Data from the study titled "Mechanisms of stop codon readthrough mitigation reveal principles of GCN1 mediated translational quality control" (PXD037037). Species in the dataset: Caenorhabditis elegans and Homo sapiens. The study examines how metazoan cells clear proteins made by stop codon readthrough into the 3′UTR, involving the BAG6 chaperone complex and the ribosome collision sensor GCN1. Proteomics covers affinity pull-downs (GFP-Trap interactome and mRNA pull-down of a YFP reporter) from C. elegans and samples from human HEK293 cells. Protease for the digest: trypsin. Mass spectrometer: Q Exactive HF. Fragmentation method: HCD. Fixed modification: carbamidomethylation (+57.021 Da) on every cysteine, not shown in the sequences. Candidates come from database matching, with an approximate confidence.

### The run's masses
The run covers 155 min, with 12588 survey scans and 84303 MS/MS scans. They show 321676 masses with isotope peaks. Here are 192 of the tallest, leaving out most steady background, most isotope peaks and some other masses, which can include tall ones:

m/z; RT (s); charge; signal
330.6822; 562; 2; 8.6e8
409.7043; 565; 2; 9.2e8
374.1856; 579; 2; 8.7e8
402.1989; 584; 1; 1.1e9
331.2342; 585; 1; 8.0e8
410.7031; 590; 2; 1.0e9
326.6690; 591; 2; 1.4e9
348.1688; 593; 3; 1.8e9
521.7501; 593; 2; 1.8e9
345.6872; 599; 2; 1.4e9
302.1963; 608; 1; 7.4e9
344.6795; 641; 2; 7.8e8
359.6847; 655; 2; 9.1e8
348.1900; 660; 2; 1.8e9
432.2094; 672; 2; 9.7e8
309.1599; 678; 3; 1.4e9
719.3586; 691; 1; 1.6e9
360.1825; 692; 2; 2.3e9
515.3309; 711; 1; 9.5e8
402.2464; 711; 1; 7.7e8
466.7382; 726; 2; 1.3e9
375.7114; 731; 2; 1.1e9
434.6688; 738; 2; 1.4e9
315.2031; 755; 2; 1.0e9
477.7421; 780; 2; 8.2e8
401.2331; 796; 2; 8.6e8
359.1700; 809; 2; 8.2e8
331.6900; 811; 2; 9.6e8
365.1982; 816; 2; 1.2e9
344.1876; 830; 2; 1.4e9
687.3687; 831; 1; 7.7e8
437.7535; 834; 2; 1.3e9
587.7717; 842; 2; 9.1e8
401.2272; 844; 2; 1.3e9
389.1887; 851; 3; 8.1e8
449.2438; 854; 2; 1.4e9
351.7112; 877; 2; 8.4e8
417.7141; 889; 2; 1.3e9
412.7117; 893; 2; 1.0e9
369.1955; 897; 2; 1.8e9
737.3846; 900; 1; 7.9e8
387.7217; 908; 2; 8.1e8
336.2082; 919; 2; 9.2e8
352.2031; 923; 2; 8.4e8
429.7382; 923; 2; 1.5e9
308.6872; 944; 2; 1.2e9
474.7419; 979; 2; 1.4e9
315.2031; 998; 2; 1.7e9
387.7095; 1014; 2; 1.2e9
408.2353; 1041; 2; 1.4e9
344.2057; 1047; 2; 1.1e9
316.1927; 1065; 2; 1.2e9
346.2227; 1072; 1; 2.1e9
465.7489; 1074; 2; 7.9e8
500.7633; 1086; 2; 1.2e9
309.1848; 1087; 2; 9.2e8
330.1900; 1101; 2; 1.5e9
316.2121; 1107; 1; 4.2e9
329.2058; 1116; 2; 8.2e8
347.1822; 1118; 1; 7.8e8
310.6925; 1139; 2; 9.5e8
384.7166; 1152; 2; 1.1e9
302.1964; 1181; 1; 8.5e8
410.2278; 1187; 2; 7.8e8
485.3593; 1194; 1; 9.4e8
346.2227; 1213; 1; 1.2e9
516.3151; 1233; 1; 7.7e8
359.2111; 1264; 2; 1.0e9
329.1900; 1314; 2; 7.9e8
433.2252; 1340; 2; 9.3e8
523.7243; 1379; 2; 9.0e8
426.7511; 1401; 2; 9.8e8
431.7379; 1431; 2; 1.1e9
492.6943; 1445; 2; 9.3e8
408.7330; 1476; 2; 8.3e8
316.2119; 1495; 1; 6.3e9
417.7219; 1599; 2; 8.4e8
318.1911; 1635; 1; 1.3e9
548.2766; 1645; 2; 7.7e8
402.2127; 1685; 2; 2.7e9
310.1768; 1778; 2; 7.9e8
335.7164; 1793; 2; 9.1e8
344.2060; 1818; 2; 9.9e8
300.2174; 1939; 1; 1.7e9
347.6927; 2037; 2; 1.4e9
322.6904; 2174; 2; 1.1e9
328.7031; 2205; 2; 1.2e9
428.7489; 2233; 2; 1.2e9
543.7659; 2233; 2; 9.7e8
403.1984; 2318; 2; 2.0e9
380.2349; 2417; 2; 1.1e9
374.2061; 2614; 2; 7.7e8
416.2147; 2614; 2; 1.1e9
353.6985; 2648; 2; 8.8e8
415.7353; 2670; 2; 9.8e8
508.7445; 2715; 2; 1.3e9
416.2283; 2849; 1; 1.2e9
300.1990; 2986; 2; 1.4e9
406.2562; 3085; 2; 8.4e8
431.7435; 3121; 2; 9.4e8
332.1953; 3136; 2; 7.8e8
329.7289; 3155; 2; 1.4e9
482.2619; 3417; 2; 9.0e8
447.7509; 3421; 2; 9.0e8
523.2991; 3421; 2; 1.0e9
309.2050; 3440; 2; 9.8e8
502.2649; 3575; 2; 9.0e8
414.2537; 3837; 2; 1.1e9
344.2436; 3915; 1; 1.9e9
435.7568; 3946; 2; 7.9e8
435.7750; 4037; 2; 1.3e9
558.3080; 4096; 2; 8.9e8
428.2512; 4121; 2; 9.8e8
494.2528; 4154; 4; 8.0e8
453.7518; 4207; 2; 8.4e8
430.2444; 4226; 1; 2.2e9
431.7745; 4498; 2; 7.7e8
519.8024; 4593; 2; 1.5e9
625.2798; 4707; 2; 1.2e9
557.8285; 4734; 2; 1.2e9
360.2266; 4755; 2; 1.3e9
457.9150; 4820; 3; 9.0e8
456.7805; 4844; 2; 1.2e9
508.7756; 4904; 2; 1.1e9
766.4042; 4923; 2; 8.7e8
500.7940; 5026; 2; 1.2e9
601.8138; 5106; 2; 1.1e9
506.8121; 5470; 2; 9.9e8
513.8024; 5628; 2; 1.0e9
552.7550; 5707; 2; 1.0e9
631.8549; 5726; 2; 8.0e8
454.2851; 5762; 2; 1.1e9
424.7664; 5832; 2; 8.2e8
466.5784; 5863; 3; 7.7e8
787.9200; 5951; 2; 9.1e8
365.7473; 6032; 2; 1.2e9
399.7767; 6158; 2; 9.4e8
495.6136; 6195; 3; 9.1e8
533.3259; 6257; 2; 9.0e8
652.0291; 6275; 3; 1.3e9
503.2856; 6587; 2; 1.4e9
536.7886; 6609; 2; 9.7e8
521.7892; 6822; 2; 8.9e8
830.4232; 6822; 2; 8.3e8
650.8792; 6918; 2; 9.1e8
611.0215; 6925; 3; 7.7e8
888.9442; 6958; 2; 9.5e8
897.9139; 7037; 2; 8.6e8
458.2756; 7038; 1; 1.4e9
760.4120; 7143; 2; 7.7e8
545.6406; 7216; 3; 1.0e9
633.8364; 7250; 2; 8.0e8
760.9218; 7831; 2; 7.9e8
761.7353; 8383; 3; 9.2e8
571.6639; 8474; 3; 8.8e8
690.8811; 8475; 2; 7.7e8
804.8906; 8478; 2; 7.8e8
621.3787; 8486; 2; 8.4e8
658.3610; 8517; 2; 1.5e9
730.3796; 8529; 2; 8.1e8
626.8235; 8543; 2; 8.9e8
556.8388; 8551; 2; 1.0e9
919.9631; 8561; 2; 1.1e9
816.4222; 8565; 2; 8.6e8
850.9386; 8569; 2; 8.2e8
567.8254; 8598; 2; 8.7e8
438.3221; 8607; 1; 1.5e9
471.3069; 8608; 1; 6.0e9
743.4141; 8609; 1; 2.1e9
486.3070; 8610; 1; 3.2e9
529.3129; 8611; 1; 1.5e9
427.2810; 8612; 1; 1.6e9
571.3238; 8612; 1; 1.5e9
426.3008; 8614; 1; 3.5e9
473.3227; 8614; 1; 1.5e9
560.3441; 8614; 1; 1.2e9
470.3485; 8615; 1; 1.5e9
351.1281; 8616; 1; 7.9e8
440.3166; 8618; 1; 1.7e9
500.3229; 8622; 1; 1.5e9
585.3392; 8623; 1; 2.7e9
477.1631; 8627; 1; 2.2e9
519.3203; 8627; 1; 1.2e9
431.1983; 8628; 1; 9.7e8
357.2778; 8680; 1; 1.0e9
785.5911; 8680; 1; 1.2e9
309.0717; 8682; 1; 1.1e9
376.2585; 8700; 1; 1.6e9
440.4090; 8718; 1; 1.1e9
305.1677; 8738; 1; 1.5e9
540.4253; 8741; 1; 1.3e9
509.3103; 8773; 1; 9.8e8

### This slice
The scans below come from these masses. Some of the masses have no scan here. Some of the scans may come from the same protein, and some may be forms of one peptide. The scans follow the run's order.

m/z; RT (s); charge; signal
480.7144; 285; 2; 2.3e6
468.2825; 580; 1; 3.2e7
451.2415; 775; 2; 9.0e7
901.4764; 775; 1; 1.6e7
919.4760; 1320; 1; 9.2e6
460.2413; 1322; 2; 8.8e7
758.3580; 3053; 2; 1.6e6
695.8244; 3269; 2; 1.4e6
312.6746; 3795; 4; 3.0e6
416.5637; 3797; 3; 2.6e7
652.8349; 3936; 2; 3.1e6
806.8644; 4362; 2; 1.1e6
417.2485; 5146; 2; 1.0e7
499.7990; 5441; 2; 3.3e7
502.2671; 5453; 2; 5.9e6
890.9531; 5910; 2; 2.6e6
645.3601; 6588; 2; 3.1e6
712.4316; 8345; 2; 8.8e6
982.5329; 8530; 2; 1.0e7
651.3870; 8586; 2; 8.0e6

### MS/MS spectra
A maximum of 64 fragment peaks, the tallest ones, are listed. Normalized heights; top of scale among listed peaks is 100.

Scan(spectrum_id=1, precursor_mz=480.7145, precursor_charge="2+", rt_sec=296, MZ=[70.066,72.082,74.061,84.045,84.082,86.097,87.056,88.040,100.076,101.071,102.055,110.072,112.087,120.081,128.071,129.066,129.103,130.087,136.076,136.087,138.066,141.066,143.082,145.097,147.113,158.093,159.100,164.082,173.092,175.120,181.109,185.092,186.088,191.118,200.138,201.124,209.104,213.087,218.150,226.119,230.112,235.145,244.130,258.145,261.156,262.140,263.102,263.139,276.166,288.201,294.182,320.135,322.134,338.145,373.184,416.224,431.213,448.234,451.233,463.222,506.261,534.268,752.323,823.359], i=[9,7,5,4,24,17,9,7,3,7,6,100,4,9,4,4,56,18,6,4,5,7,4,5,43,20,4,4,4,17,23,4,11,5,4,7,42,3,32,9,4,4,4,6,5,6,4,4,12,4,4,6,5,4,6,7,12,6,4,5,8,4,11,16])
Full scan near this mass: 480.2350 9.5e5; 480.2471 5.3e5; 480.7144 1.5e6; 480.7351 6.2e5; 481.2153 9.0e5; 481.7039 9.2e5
Assigned peaks: y1 (175.120), y2 (276.166), y4 (506.261), y6 (752.323), y7 (823.359), b2 (209.104), y1-NH3 (158.093), b3-H2O (322.134), a2 (181.109), T immonium (74.061), E-H2O immonium (84.045), D immonium (88.040), E immonium (102.055), H immonium (110.072), R-NH3 immonium (112.087)
Likeliest peptide: HAMDTETR (confident, 99%)
From: Endocytosis protein RME-8 (rme-8, G5ED36)

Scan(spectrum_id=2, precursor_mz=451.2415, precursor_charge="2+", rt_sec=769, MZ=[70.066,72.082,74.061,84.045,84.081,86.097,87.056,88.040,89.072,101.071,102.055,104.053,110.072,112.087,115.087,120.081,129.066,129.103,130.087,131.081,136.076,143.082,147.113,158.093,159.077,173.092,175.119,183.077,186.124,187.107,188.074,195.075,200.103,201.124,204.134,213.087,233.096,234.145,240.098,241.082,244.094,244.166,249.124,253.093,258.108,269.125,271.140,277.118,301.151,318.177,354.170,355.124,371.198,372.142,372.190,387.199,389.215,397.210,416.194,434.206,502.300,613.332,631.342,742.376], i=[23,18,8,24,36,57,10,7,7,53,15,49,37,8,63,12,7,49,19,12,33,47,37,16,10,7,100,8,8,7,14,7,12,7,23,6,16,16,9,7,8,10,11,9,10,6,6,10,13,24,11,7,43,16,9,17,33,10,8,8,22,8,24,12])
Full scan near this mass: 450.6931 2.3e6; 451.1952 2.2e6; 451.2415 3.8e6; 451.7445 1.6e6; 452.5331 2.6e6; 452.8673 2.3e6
Assigned peaks: y1 (147.113), y2 (204.134), y3 (318.177), y4 (389.215), y5 (502.300), y6 (631.342), b2 (143.082), b3 (271.140), y1-H2O (129.103), y1-NH3 (130.087), y2-H2O (186.124), y2-NH3 (187.107), y3-NH3 (301.151), y4-NH3 (372.190), y6-H2O (613.332), y7-NH3 (742.376), y7-H2O(2+) (371.198), a2 (115.087), E-H2O immonium (84.045), K-NH3 immonium (84.081), L/I immonium (86.097), N immonium (87.056), Q immonium (101.071), E immonium (102.055)
Likeliest peptide: AAQELANGK (confident, 99%)
From: Trifunctional enzyme subunit alpha, mitochondrial (ech-1.2, Q9GYT0)

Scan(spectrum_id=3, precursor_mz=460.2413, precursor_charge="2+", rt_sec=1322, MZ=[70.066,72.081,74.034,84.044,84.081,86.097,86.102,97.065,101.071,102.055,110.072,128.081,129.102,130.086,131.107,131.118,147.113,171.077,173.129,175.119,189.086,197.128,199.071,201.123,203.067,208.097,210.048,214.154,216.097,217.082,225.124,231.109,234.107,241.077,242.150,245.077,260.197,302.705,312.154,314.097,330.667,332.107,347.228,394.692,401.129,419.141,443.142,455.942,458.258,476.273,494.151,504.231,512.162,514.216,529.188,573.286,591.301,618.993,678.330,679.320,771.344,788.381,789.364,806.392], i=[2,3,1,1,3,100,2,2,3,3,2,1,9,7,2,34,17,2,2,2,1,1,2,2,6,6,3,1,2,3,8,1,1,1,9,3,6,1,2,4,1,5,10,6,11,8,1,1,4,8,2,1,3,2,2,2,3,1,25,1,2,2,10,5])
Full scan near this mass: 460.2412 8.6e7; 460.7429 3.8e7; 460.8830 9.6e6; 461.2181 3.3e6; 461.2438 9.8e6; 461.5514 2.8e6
Assigned peaks: y1 (147.113), y2 (260.197), y3 (347.228), y4 (476.273), y5 (591.301), y6 (678.330), y7 (806.392), b2 (242.150), y1-H2O (129.102), y1-NH3 (130.086), y4-H2O (458.258), y5-H2O (573.286), y6-H2O(2+) (330.667), y7-H2O (788.381), y7-NH3 (789.364), y7-H2O(2+) (394.692), b2-NH3 (225.124), b3-NH3 (312.154), a2 (214.154), internal SI-CO (173.129), internal ES-CO (189.086), internal ES-H2O (199.071), internal SI (201.123), internal SD (203.067), internal QS (216.097), internal ES (217.082), internal DE (245.077), internal SDE-H2O (314.097), internal SDE (332.107), internal SDES (419.141), E-H2O immonium (84.044), K-NH3 immonium (84.081), L/I immonium (86.097), Q immonium (101.071), E immonium (102.055)
Likeliest peptide: LQSDESIK (confident, 99%)
From: Trifunctional enzyme subunit alpha, mitochondrial (ech-1.2, Q9GYT0)

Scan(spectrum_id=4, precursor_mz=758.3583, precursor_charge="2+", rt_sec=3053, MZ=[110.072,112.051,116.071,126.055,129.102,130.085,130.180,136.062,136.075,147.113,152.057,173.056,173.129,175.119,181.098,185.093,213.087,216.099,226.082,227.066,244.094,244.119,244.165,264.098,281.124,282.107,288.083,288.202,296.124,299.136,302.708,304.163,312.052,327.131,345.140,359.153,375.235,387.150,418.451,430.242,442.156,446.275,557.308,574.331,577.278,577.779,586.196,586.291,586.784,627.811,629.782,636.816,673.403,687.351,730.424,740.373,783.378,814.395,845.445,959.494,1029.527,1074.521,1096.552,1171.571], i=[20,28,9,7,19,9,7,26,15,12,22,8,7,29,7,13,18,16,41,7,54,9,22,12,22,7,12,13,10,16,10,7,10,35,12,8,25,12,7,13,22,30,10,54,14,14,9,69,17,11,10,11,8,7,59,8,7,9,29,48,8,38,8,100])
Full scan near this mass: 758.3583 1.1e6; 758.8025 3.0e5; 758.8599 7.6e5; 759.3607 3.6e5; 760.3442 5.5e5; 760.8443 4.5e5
Assigned peaks: y1 (175.119), y2 (288.202), y3 (375.235), y4 (446.275), y5 (574.331), y6 (673.403), y7 (730.424), y8 (845.445), y9 (959.494), y10 (1074.521), y11 (1171.571), y11(2+) (586.291), y12(2+) (636.816), b2 (244.094), b3 (345.140), y5-NH3 (557.308), y11-H2O(2+) (577.278), y11-NH3(2+) (577.779), y12-H2O(2+) (627.811), b2-H2O (226.082), b2-NH3 (227.066), b3-H2O (327.131), a2 (216.099), internal DG (173.056), internal PD-CO (185.093), internal PD (213.087), internal PDND (442.156)
Likeliest peptide: ENTPDNDGVQASLR (confident, 99%)
From: Endocytosis protein RME-8 (rme-8, G5ED36)

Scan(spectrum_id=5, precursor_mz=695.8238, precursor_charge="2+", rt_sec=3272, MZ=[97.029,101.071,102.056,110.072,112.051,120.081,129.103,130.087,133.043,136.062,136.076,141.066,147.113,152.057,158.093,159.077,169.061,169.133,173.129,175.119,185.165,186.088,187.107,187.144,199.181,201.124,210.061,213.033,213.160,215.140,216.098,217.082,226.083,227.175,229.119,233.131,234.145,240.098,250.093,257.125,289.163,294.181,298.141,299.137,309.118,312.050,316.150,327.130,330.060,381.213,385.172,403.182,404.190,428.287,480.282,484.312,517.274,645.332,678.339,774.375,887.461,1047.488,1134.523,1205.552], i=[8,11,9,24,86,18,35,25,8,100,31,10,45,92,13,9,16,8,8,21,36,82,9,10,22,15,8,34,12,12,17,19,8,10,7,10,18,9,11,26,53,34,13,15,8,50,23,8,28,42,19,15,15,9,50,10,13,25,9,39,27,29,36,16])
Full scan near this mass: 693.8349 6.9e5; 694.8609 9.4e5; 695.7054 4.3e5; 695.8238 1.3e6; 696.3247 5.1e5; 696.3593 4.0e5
Assigned peaks: y1 (175.119), y2 (289.163), y3 (404.190), y4 (517.274), y5 (645.332), y6 (774.375), y7 (887.461), y8 (1047.488), y9 (1134.523), y10 (1205.552), b2 (186.088), b3 (257.125), b2-NH3 (169.061), b3-NH3 (240.098), b4-NH3 (327.130), a2 (158.093), Q immonium (101.071), E immonium (102.056), C(cam) immonium (133.043)
Likeliest peptide: ANASCLEQIDNR (confident, 99%)
From: Endocytosis protein RME-8 (rme-8, G5ED36)

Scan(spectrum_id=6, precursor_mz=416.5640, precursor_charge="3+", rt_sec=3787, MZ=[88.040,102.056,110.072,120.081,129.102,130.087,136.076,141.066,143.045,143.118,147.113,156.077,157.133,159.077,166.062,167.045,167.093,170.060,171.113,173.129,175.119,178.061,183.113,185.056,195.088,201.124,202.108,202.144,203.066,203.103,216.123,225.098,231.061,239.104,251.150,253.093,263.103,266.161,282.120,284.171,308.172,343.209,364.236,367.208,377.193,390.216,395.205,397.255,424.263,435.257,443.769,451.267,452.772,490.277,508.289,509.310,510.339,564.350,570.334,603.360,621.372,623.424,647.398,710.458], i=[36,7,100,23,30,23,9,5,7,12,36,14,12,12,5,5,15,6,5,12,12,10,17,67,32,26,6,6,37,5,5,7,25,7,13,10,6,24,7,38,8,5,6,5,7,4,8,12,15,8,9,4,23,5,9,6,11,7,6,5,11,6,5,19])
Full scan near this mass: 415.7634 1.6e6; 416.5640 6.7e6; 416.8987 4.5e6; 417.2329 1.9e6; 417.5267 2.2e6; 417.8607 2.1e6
Assigned peaks: y1 (147.113), y2 (284.171), y3 (397.255), y4 (510.339), y5 (623.424), y6 (710.458), y7(2+) (424.263), y8(2+) (452.772), y9(2+) (509.310), b2 (231.061), y1-H2O (129.102), y1-NH3 (130.087), y2-H2O (266.161), y8-H2O(2+) (443.769), a1 (88.040), a2 (203.066), internal LG-CO (143.118), internal GH-CO (167.093), internal LG (171.113), internal SI-CO (173.129), internal SI-H2O (183.113), internal GH (195.088), internal SI (201.124), internal HS (225.098), internal IH (251.150), internal GHS (282.120), internal LGH (308.172), internal LIH (364.236), internal LGHS (395.205), internal HSIL (451.267), H immonium (110.072)
Likeliest peptide: DDLGHSILIHK (confident, 99%)
From: Transmembrane protein 70 homolog, mitochondrial (CELE_F32D8.5, Q9U3H0)

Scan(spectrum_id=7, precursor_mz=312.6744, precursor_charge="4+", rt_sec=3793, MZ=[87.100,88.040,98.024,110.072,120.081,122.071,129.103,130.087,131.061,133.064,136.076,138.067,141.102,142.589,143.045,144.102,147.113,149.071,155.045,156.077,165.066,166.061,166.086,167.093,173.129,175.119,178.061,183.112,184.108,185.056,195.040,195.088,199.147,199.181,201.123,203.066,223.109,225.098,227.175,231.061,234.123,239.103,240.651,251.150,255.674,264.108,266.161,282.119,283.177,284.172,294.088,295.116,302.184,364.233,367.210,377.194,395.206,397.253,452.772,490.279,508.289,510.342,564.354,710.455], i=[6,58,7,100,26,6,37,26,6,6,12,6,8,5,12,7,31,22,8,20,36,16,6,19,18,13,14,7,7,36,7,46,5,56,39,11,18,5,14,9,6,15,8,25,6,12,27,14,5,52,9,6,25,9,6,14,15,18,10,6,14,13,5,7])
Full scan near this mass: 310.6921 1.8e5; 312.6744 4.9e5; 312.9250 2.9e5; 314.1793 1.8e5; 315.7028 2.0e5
The same neutral mass as scan 6, at another charge and at about the same time. The peaks in common include that scan's b2, y1, y2, y3, y4, y6 and y8(2+).
Assigned peaks: y1 (147.113), y2 (284.172), y2(2+) (142.589), y3 (397.253), y4 (510.342), y4(2+) (255.674), y6 (710.455), y7(3+) (283.177), y8(2+) (452.772), y8(3+) (302.184), b2 (231.061), y1-H2O (129.103), y1-NH3 (130.087), y2-H2O (266.161), a1 (88.040), a2 (203.066), internal GHS-H2O (264.108), internal GHS (282.119), internal LIH (364.233), internal LGHS (395.206), H immonium (110.072)
Likeliest peptide: DDLGHSILIHK (confident, 99%)
From: Transmembrane protein 70 homolog, mitochondrial (CELE_F32D8.5, Q9U3H0)

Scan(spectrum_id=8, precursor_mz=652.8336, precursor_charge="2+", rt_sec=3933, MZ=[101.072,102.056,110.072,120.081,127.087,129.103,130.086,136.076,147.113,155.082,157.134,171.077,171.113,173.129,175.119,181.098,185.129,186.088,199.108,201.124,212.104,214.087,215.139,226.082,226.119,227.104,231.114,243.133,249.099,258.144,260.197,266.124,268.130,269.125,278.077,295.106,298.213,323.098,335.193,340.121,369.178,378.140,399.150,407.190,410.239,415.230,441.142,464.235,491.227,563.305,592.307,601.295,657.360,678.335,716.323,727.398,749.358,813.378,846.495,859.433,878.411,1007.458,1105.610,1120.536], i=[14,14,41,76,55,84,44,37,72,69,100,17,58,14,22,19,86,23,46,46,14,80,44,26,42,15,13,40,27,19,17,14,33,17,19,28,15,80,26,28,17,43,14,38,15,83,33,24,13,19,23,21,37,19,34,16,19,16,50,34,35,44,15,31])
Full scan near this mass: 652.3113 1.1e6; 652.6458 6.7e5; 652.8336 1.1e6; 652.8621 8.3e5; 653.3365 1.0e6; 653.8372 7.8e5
Assigned peaks: y1 (147.113), y3 (335.193), y4 (464.235), y5 (563.305), y6 (678.335), y8 (878.411), y9 (1007.458), y10 (1120.536), b2 (185.129), b3 (298.213), y1-H2O (129.103), y1-NH3 (130.086), a2 (157.134), E immonium (102.056)
Likeliest peptide: AIIEEADVETSK (confident, 99%)
From: Endocytosis protein RME-8 (rme-8, G5ED36)

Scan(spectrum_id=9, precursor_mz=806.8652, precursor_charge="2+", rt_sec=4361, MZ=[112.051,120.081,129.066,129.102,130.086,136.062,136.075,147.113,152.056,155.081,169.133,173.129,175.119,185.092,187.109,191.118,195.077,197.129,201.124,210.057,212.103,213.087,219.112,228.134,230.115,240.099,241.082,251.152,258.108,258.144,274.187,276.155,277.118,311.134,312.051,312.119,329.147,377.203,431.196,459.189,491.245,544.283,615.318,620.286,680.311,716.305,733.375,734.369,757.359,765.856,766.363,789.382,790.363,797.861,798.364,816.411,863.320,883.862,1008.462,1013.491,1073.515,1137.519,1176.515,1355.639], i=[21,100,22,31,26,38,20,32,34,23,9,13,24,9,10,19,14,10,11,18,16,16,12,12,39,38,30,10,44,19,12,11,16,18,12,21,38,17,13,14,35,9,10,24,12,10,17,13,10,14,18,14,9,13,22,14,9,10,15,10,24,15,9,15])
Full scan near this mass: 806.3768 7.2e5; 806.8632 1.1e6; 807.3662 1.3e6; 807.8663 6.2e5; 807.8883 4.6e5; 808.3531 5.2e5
Assigned peaks: y1 (147.113), y2 (276.155), y3 (377.203), y4 (491.245), y5 (620.286), y6 (733.375), y8 (1008.462), y9 (1137.519), y11 (1355.639), b2 (258.108), b3 (329.147), y1-H2O (129.102), y1-NH3 (130.086), y2-H2O (258.144), y7-CH4SO (816.411), y9-CH4SO (1073.515), b2-H2O (240.099), b2-NH3 (241.082), b3-H2O (311.134), b3-NH3 (312.119), b4-NH3 (459.189), b7-NH3 (863.320), a2 (230.115), prec-H2O(2+) (797.861), internal AF-CO (191.118), internal AF (219.112), internal FE (277.118), F immonium (120.081), prec-H2O(2+) iso1 (798.364)
Likeliest peptide: QEAFEQM[Oxidation]LENTEK (confident, 99%)
From: Protein MAK16 homolog (C16A3.6, Q18035)

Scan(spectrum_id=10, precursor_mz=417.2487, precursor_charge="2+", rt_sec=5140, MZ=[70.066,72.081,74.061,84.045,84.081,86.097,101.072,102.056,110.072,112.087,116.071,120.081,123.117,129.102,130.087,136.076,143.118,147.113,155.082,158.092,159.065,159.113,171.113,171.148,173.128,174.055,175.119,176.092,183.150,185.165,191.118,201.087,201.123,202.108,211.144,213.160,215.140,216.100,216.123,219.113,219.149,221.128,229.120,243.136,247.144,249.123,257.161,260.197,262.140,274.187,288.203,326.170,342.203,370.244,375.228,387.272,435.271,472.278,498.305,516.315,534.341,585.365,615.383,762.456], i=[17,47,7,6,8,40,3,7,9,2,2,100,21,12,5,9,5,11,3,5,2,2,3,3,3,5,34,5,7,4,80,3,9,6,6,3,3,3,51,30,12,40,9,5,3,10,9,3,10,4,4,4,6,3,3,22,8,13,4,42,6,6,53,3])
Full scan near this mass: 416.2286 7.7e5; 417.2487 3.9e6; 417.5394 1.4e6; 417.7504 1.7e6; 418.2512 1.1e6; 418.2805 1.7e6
Assigned peaks: y1 (175.119), y2 (274.187), y3 (387.272), y4 (516.315), y5 (615.383), y6 (762.456), b2 (219.113), y1-NH3 (158.092), y2-NH3 (257.161), y3-NH3 (370.244), y4-H2O (498.305), a2 (191.118), internal LV-CO (185.165), internal VE-CO (201.123), internal LV (213.160), internal EL-CO (215.140), internal FV-CO (219.149), internal VE (229.120), internal EL (243.136), internal FV (247.144), internal VEL (342.203), V immonium (72.081), E-H2O immonium (84.045), L/I immonium (86.097), E immonium (102.056), R-NH3 immonium (112.087), F immonium (120.081)
Likeliest peptide: AFVELVR (confident, 99%)
From: Endocytosis protein RME-8 (rme-8, G5ED36)

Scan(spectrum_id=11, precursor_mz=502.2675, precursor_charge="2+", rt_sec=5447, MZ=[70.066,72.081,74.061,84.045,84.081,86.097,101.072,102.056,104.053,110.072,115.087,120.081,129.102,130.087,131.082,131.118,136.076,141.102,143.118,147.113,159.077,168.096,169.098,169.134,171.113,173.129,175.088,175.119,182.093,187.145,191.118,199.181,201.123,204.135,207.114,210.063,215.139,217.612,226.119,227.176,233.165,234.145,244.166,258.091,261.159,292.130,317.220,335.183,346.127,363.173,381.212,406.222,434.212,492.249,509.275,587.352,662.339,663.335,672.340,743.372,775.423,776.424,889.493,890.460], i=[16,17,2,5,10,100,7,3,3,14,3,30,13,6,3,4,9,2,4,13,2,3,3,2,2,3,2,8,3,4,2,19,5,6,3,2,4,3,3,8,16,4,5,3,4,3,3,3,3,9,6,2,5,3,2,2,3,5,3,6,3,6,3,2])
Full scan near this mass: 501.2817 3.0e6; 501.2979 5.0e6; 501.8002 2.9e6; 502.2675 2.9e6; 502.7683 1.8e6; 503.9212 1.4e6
Assigned peaks: y1 (147.113), y2 (234.145), y3 (381.212), y4 (509.275), y5 (672.340), y6 (743.372), b2 (261.159), y1-H2O (129.102), y1-NH3 (130.087), y4-NH3 (492.249), a2 (233.165), internal YQ (292.130), Q-NH3 immonium (84.045), K-NH3 immonium (84.081), L/I immonium (86.097), Q immonium (101.072), F immonium (120.081), Y immonium (136.076)
Likeliest peptide: LFAYQFSK (confident, 99%)
From: Endocytosis protein RME-8 (rme-8, G5ED36)

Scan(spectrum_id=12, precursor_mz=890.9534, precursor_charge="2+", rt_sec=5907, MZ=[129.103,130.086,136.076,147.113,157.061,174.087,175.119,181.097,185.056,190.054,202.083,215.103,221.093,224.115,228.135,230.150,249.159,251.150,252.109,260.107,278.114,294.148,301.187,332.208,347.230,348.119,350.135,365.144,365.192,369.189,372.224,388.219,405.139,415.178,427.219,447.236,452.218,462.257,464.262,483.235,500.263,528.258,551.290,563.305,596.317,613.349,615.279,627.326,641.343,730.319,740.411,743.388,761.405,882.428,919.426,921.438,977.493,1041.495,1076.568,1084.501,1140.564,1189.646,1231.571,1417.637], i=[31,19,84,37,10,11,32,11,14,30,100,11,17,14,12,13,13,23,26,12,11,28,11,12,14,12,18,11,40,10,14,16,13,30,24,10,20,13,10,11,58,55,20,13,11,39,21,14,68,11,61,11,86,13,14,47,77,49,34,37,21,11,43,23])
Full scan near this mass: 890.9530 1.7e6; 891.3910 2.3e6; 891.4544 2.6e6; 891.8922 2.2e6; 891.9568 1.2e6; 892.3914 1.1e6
Assigned peaks: y1 (147.113), y2 (294.148), y4 (452.218), y5 (615.279), y9 (1041.495), y10 (1140.564), y11(2+) (627.326), b4 (528.258), b5 (641.343), b6 (740.411), y1-H2O (129.103), y1-NH3 (130.086), y2-CH4SO (230.150), y3-CH4SO (301.187), y4-CH4SO (388.219), y9-CH4SO (977.493), y10-CH4SO (1076.568), y11-CH4SO (1189.646), a2 (249.159), a4 (500.263), a5 (613.349), internal NHL (365.192), internal PTID (427.219), internal NHLV (464.262), Y immonium (136.076)
Likeliest peptide: IYNHLVPTIDYSAM[Oxidation]K (confident, 99%)
From: Trifunctional enzyme subunit alpha, mitochondrial (ech-1.2, Q9GYT0)
Probably co-isolated: SNYGEFYCPTTDSLK [z=2] - b2 (202.083), y3 (347.230), b3 (365.144), y4 (462.257), y5 (563.305), y7 (761.405), y8 (921.438), y9 (1084.501), y10 (1231.571), y12 (1417.637)

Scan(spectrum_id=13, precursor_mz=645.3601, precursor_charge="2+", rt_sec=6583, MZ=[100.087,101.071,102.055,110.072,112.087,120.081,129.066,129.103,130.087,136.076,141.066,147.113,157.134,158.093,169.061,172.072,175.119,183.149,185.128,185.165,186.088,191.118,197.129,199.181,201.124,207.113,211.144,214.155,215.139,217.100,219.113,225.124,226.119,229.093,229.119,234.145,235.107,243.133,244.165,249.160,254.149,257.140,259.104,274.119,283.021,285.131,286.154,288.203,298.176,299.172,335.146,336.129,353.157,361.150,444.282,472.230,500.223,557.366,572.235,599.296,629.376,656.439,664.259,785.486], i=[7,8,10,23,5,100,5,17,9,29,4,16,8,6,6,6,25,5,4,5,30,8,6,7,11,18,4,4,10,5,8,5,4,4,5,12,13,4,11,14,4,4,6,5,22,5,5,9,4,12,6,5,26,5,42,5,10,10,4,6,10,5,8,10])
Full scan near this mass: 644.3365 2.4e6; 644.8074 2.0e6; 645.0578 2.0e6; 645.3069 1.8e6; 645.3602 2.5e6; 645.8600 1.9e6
Assigned peaks: y1 (147.113), y2 (234.145), y4 (444.282), y5 (557.366), y6 (656.439), b2 (235.107), y1-H2O (129.103), y1-NH3 (130.087), b2-H2O (217.100), b3-H2O (274.119), a2 (207.113), internal SGN (259.104), internal PLS (298.176), E immonium (102.055), F immonium (120.081)
Likeliest peptide: FSGNVEVLPLSK (confident, 99%)
From: Transmembrane protein 70 homolog, mitochondrial (CELE_F32D8.5, Q9U3H0)

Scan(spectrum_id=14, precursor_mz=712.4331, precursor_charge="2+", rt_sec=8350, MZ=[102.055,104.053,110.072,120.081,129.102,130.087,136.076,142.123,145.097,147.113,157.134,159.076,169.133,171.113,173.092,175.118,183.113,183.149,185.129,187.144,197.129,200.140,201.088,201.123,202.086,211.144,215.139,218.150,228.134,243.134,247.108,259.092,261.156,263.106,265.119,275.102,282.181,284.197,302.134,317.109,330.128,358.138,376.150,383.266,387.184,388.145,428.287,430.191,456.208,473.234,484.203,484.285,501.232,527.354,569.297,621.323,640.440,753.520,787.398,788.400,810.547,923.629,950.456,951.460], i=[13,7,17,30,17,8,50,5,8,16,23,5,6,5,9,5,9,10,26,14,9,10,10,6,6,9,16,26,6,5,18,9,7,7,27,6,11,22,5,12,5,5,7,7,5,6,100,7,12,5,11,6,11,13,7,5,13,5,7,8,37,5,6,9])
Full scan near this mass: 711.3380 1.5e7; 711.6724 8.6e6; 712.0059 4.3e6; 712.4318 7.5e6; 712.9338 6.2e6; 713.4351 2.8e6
Assigned peaks: y1 (147.113), y2 (218.150), y4 (428.287), y5 (527.354), y6 (640.440), y7 (753.520), y8 (810.547), y9 (923.629), b2 (185.129), b4 (387.184), b5 (501.232), y1-H2O (129.102), y1-NH3 (130.087), y2-H2O (200.140), y2-NH3 (201.123), b5-NH3 (484.203), a2 (157.134), a5 (473.234), internal PIA (282.181), internal IGI (284.197), internal SDN (317.109), internal GIIV (383.266), internal ASDN (388.145), internal SDNI (430.191)
Likeliest peptide: LASDNIGIIVPIAK (confident, 99%)
From: Endocytosis protein RME-8 (rme-8, G5ED36)

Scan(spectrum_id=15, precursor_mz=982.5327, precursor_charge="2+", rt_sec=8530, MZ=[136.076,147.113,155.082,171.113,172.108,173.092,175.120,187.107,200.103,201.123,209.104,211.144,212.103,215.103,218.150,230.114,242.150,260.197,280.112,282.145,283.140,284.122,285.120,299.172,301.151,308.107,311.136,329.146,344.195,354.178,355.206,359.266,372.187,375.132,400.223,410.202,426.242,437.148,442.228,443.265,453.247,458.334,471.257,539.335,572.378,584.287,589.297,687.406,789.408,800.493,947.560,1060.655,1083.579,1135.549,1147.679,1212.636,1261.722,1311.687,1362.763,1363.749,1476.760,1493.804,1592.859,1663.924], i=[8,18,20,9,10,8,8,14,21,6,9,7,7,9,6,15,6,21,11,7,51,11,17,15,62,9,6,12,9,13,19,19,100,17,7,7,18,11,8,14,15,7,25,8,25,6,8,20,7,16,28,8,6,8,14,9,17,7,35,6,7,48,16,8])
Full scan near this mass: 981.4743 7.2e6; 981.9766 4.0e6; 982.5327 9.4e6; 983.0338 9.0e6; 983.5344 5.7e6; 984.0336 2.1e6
Assigned peaks: y1 (147.113), y2 (260.197), y3 (359.266), y4 (458.334), y5 (572.378), y6 (687.406), y7 (800.493), y8 (947.560), y9 (1060.655), y10 (1147.679), y11 (1261.722), y12 (1362.763), y13 (1493.804), y14 (1592.859), y15 (1663.924), b2 (173.092), b3 (301.151), b4 (372.187), b5 (471.257), b2-H2O (155.082), b3-H2O (283.140), b3-NH3 (284.122), b4-H2O (354.178), b5-H2O (453.247), b6-H2O (584.287), a4 (344.195), a5 (443.265), internal AV (171.113), internal QA-CO (172.108), internal QA (200.103), internal SL (201.123), internal TQ-H2O (212.103), internal TQ (230.114), internal QAV (299.172), internal DNV (329.146), internal TQAV (400.223), internal LDNV (442.228)
Likeliest peptide: ATQAVMTNSLFLDNVVLK (confident, 99%)
From: Trifunctional enzyme subunit alpha, mitochondrial (ech-1.2, Q9GYT0)

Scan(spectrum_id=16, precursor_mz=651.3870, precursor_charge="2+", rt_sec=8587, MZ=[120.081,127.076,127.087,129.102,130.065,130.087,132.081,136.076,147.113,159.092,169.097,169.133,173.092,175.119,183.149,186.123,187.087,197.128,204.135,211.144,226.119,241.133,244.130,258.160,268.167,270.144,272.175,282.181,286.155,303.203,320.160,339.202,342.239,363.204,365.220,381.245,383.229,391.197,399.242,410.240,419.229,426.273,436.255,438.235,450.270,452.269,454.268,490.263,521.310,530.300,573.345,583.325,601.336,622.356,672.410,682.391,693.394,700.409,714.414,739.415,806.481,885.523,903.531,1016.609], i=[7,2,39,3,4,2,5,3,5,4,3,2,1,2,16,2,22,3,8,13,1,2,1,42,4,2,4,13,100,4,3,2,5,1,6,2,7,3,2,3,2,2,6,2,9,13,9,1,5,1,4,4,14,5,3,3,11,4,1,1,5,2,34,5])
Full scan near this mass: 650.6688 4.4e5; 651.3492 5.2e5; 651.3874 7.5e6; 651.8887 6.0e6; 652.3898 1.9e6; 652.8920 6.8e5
Assigned peaks: y1 (147.113), y2 (204.135), y3 (303.203), y4 (450.270), y5 (521.310), y6 (622.356), y7 (693.394), y8 (806.481), y9 (903.531), y9(2+) (452.269), y10 (1016.609), b2 (286.155), b3 (399.242), y1-H2O (129.102), y1-NH3 (130.087), y2-H2O (186.123), y9-H2O (885.523), a2 (258.160), internal AT (173.092), internal IP-CO (183.149), internal IP (211.144), internal ATA-H2O (226.119), internal ATA (244.130), internal PLA (282.181), internal TAF (320.160), internal PLAT (383.229), internal ATAF (391.197), internal TAFV (419.229), internal PLATA (454.268), internal PLATAF (601.336), F immonium (120.081), W immonium (159.092)
Likeliest peptide: VWIPLATAFVGK (confident, 99%)
From: Transmembrane protein 70 homolog, mitochondrial (CELE_F32D8.5, Q9U3H0)

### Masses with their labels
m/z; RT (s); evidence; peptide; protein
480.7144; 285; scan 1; HAMDTETR; rme-8
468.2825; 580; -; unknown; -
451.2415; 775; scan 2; AAQELANGK; ech-1.2
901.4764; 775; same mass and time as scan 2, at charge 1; AAQELANGK; ech-1.2
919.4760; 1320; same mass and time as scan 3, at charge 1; LQSDESIK; ech-1.2
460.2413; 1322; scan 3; LQSDESIK; ech-1.2
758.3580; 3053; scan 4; ENTPDNDGVQASLR; rme-8
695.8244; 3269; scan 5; ANASCLEQIDNR; rme-8
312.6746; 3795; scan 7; DDLGHSILIHK; Transmembrane protein 70 homolog, mitochondrial (Q9U3H0)
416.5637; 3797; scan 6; DDLGHSILIHK; Transmembrane protein 70 homolog, mitochondrial (Q9U3H0)
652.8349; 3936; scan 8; AIIEEADVETSK; rme-8
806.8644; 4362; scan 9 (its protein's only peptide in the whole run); QEAFEQM[Oxidation]LENTEK; C16A3.6 (rests on one peptide)
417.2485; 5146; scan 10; AFVELVR; rme-8
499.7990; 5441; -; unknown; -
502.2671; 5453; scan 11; LFAYQFSK; rme-8
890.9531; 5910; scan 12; IYNHLVPTIDYSAM[Oxidation]K; ech-1.2
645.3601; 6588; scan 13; FSGNVEVLPLSK; Transmembrane protein 70 homolog, mitochondrial (Q9U3H0)
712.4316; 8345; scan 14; LASDNIGIIVPIAK; rme-8
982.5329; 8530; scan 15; ATQAVMTNSLFLDNVVLK; ech-1.2
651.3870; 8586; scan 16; VWIPLATAFVGK; Transmembrane protein 70 homolog, mitochondrial (Q9U3H0)

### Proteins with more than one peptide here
- Scans 1, 4, 5, 8, 10, 11 and 14: 7 peptides of Endocytosis protein RME-8 (rme-8, G5ED36). These scans cover residues 136-147, 200-213, 593-604, 766-773, 792-799, 1615-1628 and 2065-2071 of its 2279 residues.
- Scans 2, 3, 12 and 15: 4 peptides of Trifunctional enzyme subunit alpha, mitochondrial (ech-1.2, Q9GYT0). These scans cover residues 97-104, 265-273, 286-303 and 442-456 of its 781 residues.
- Scans 6, 7, 13 and 16: 3 peptides of Transmembrane protein 70 homolog, mitochondrial (CELE_F32D8.5, Q9U3H0). These scans cover residues 31-42, 46-56 and 184-195 of its 227 residues.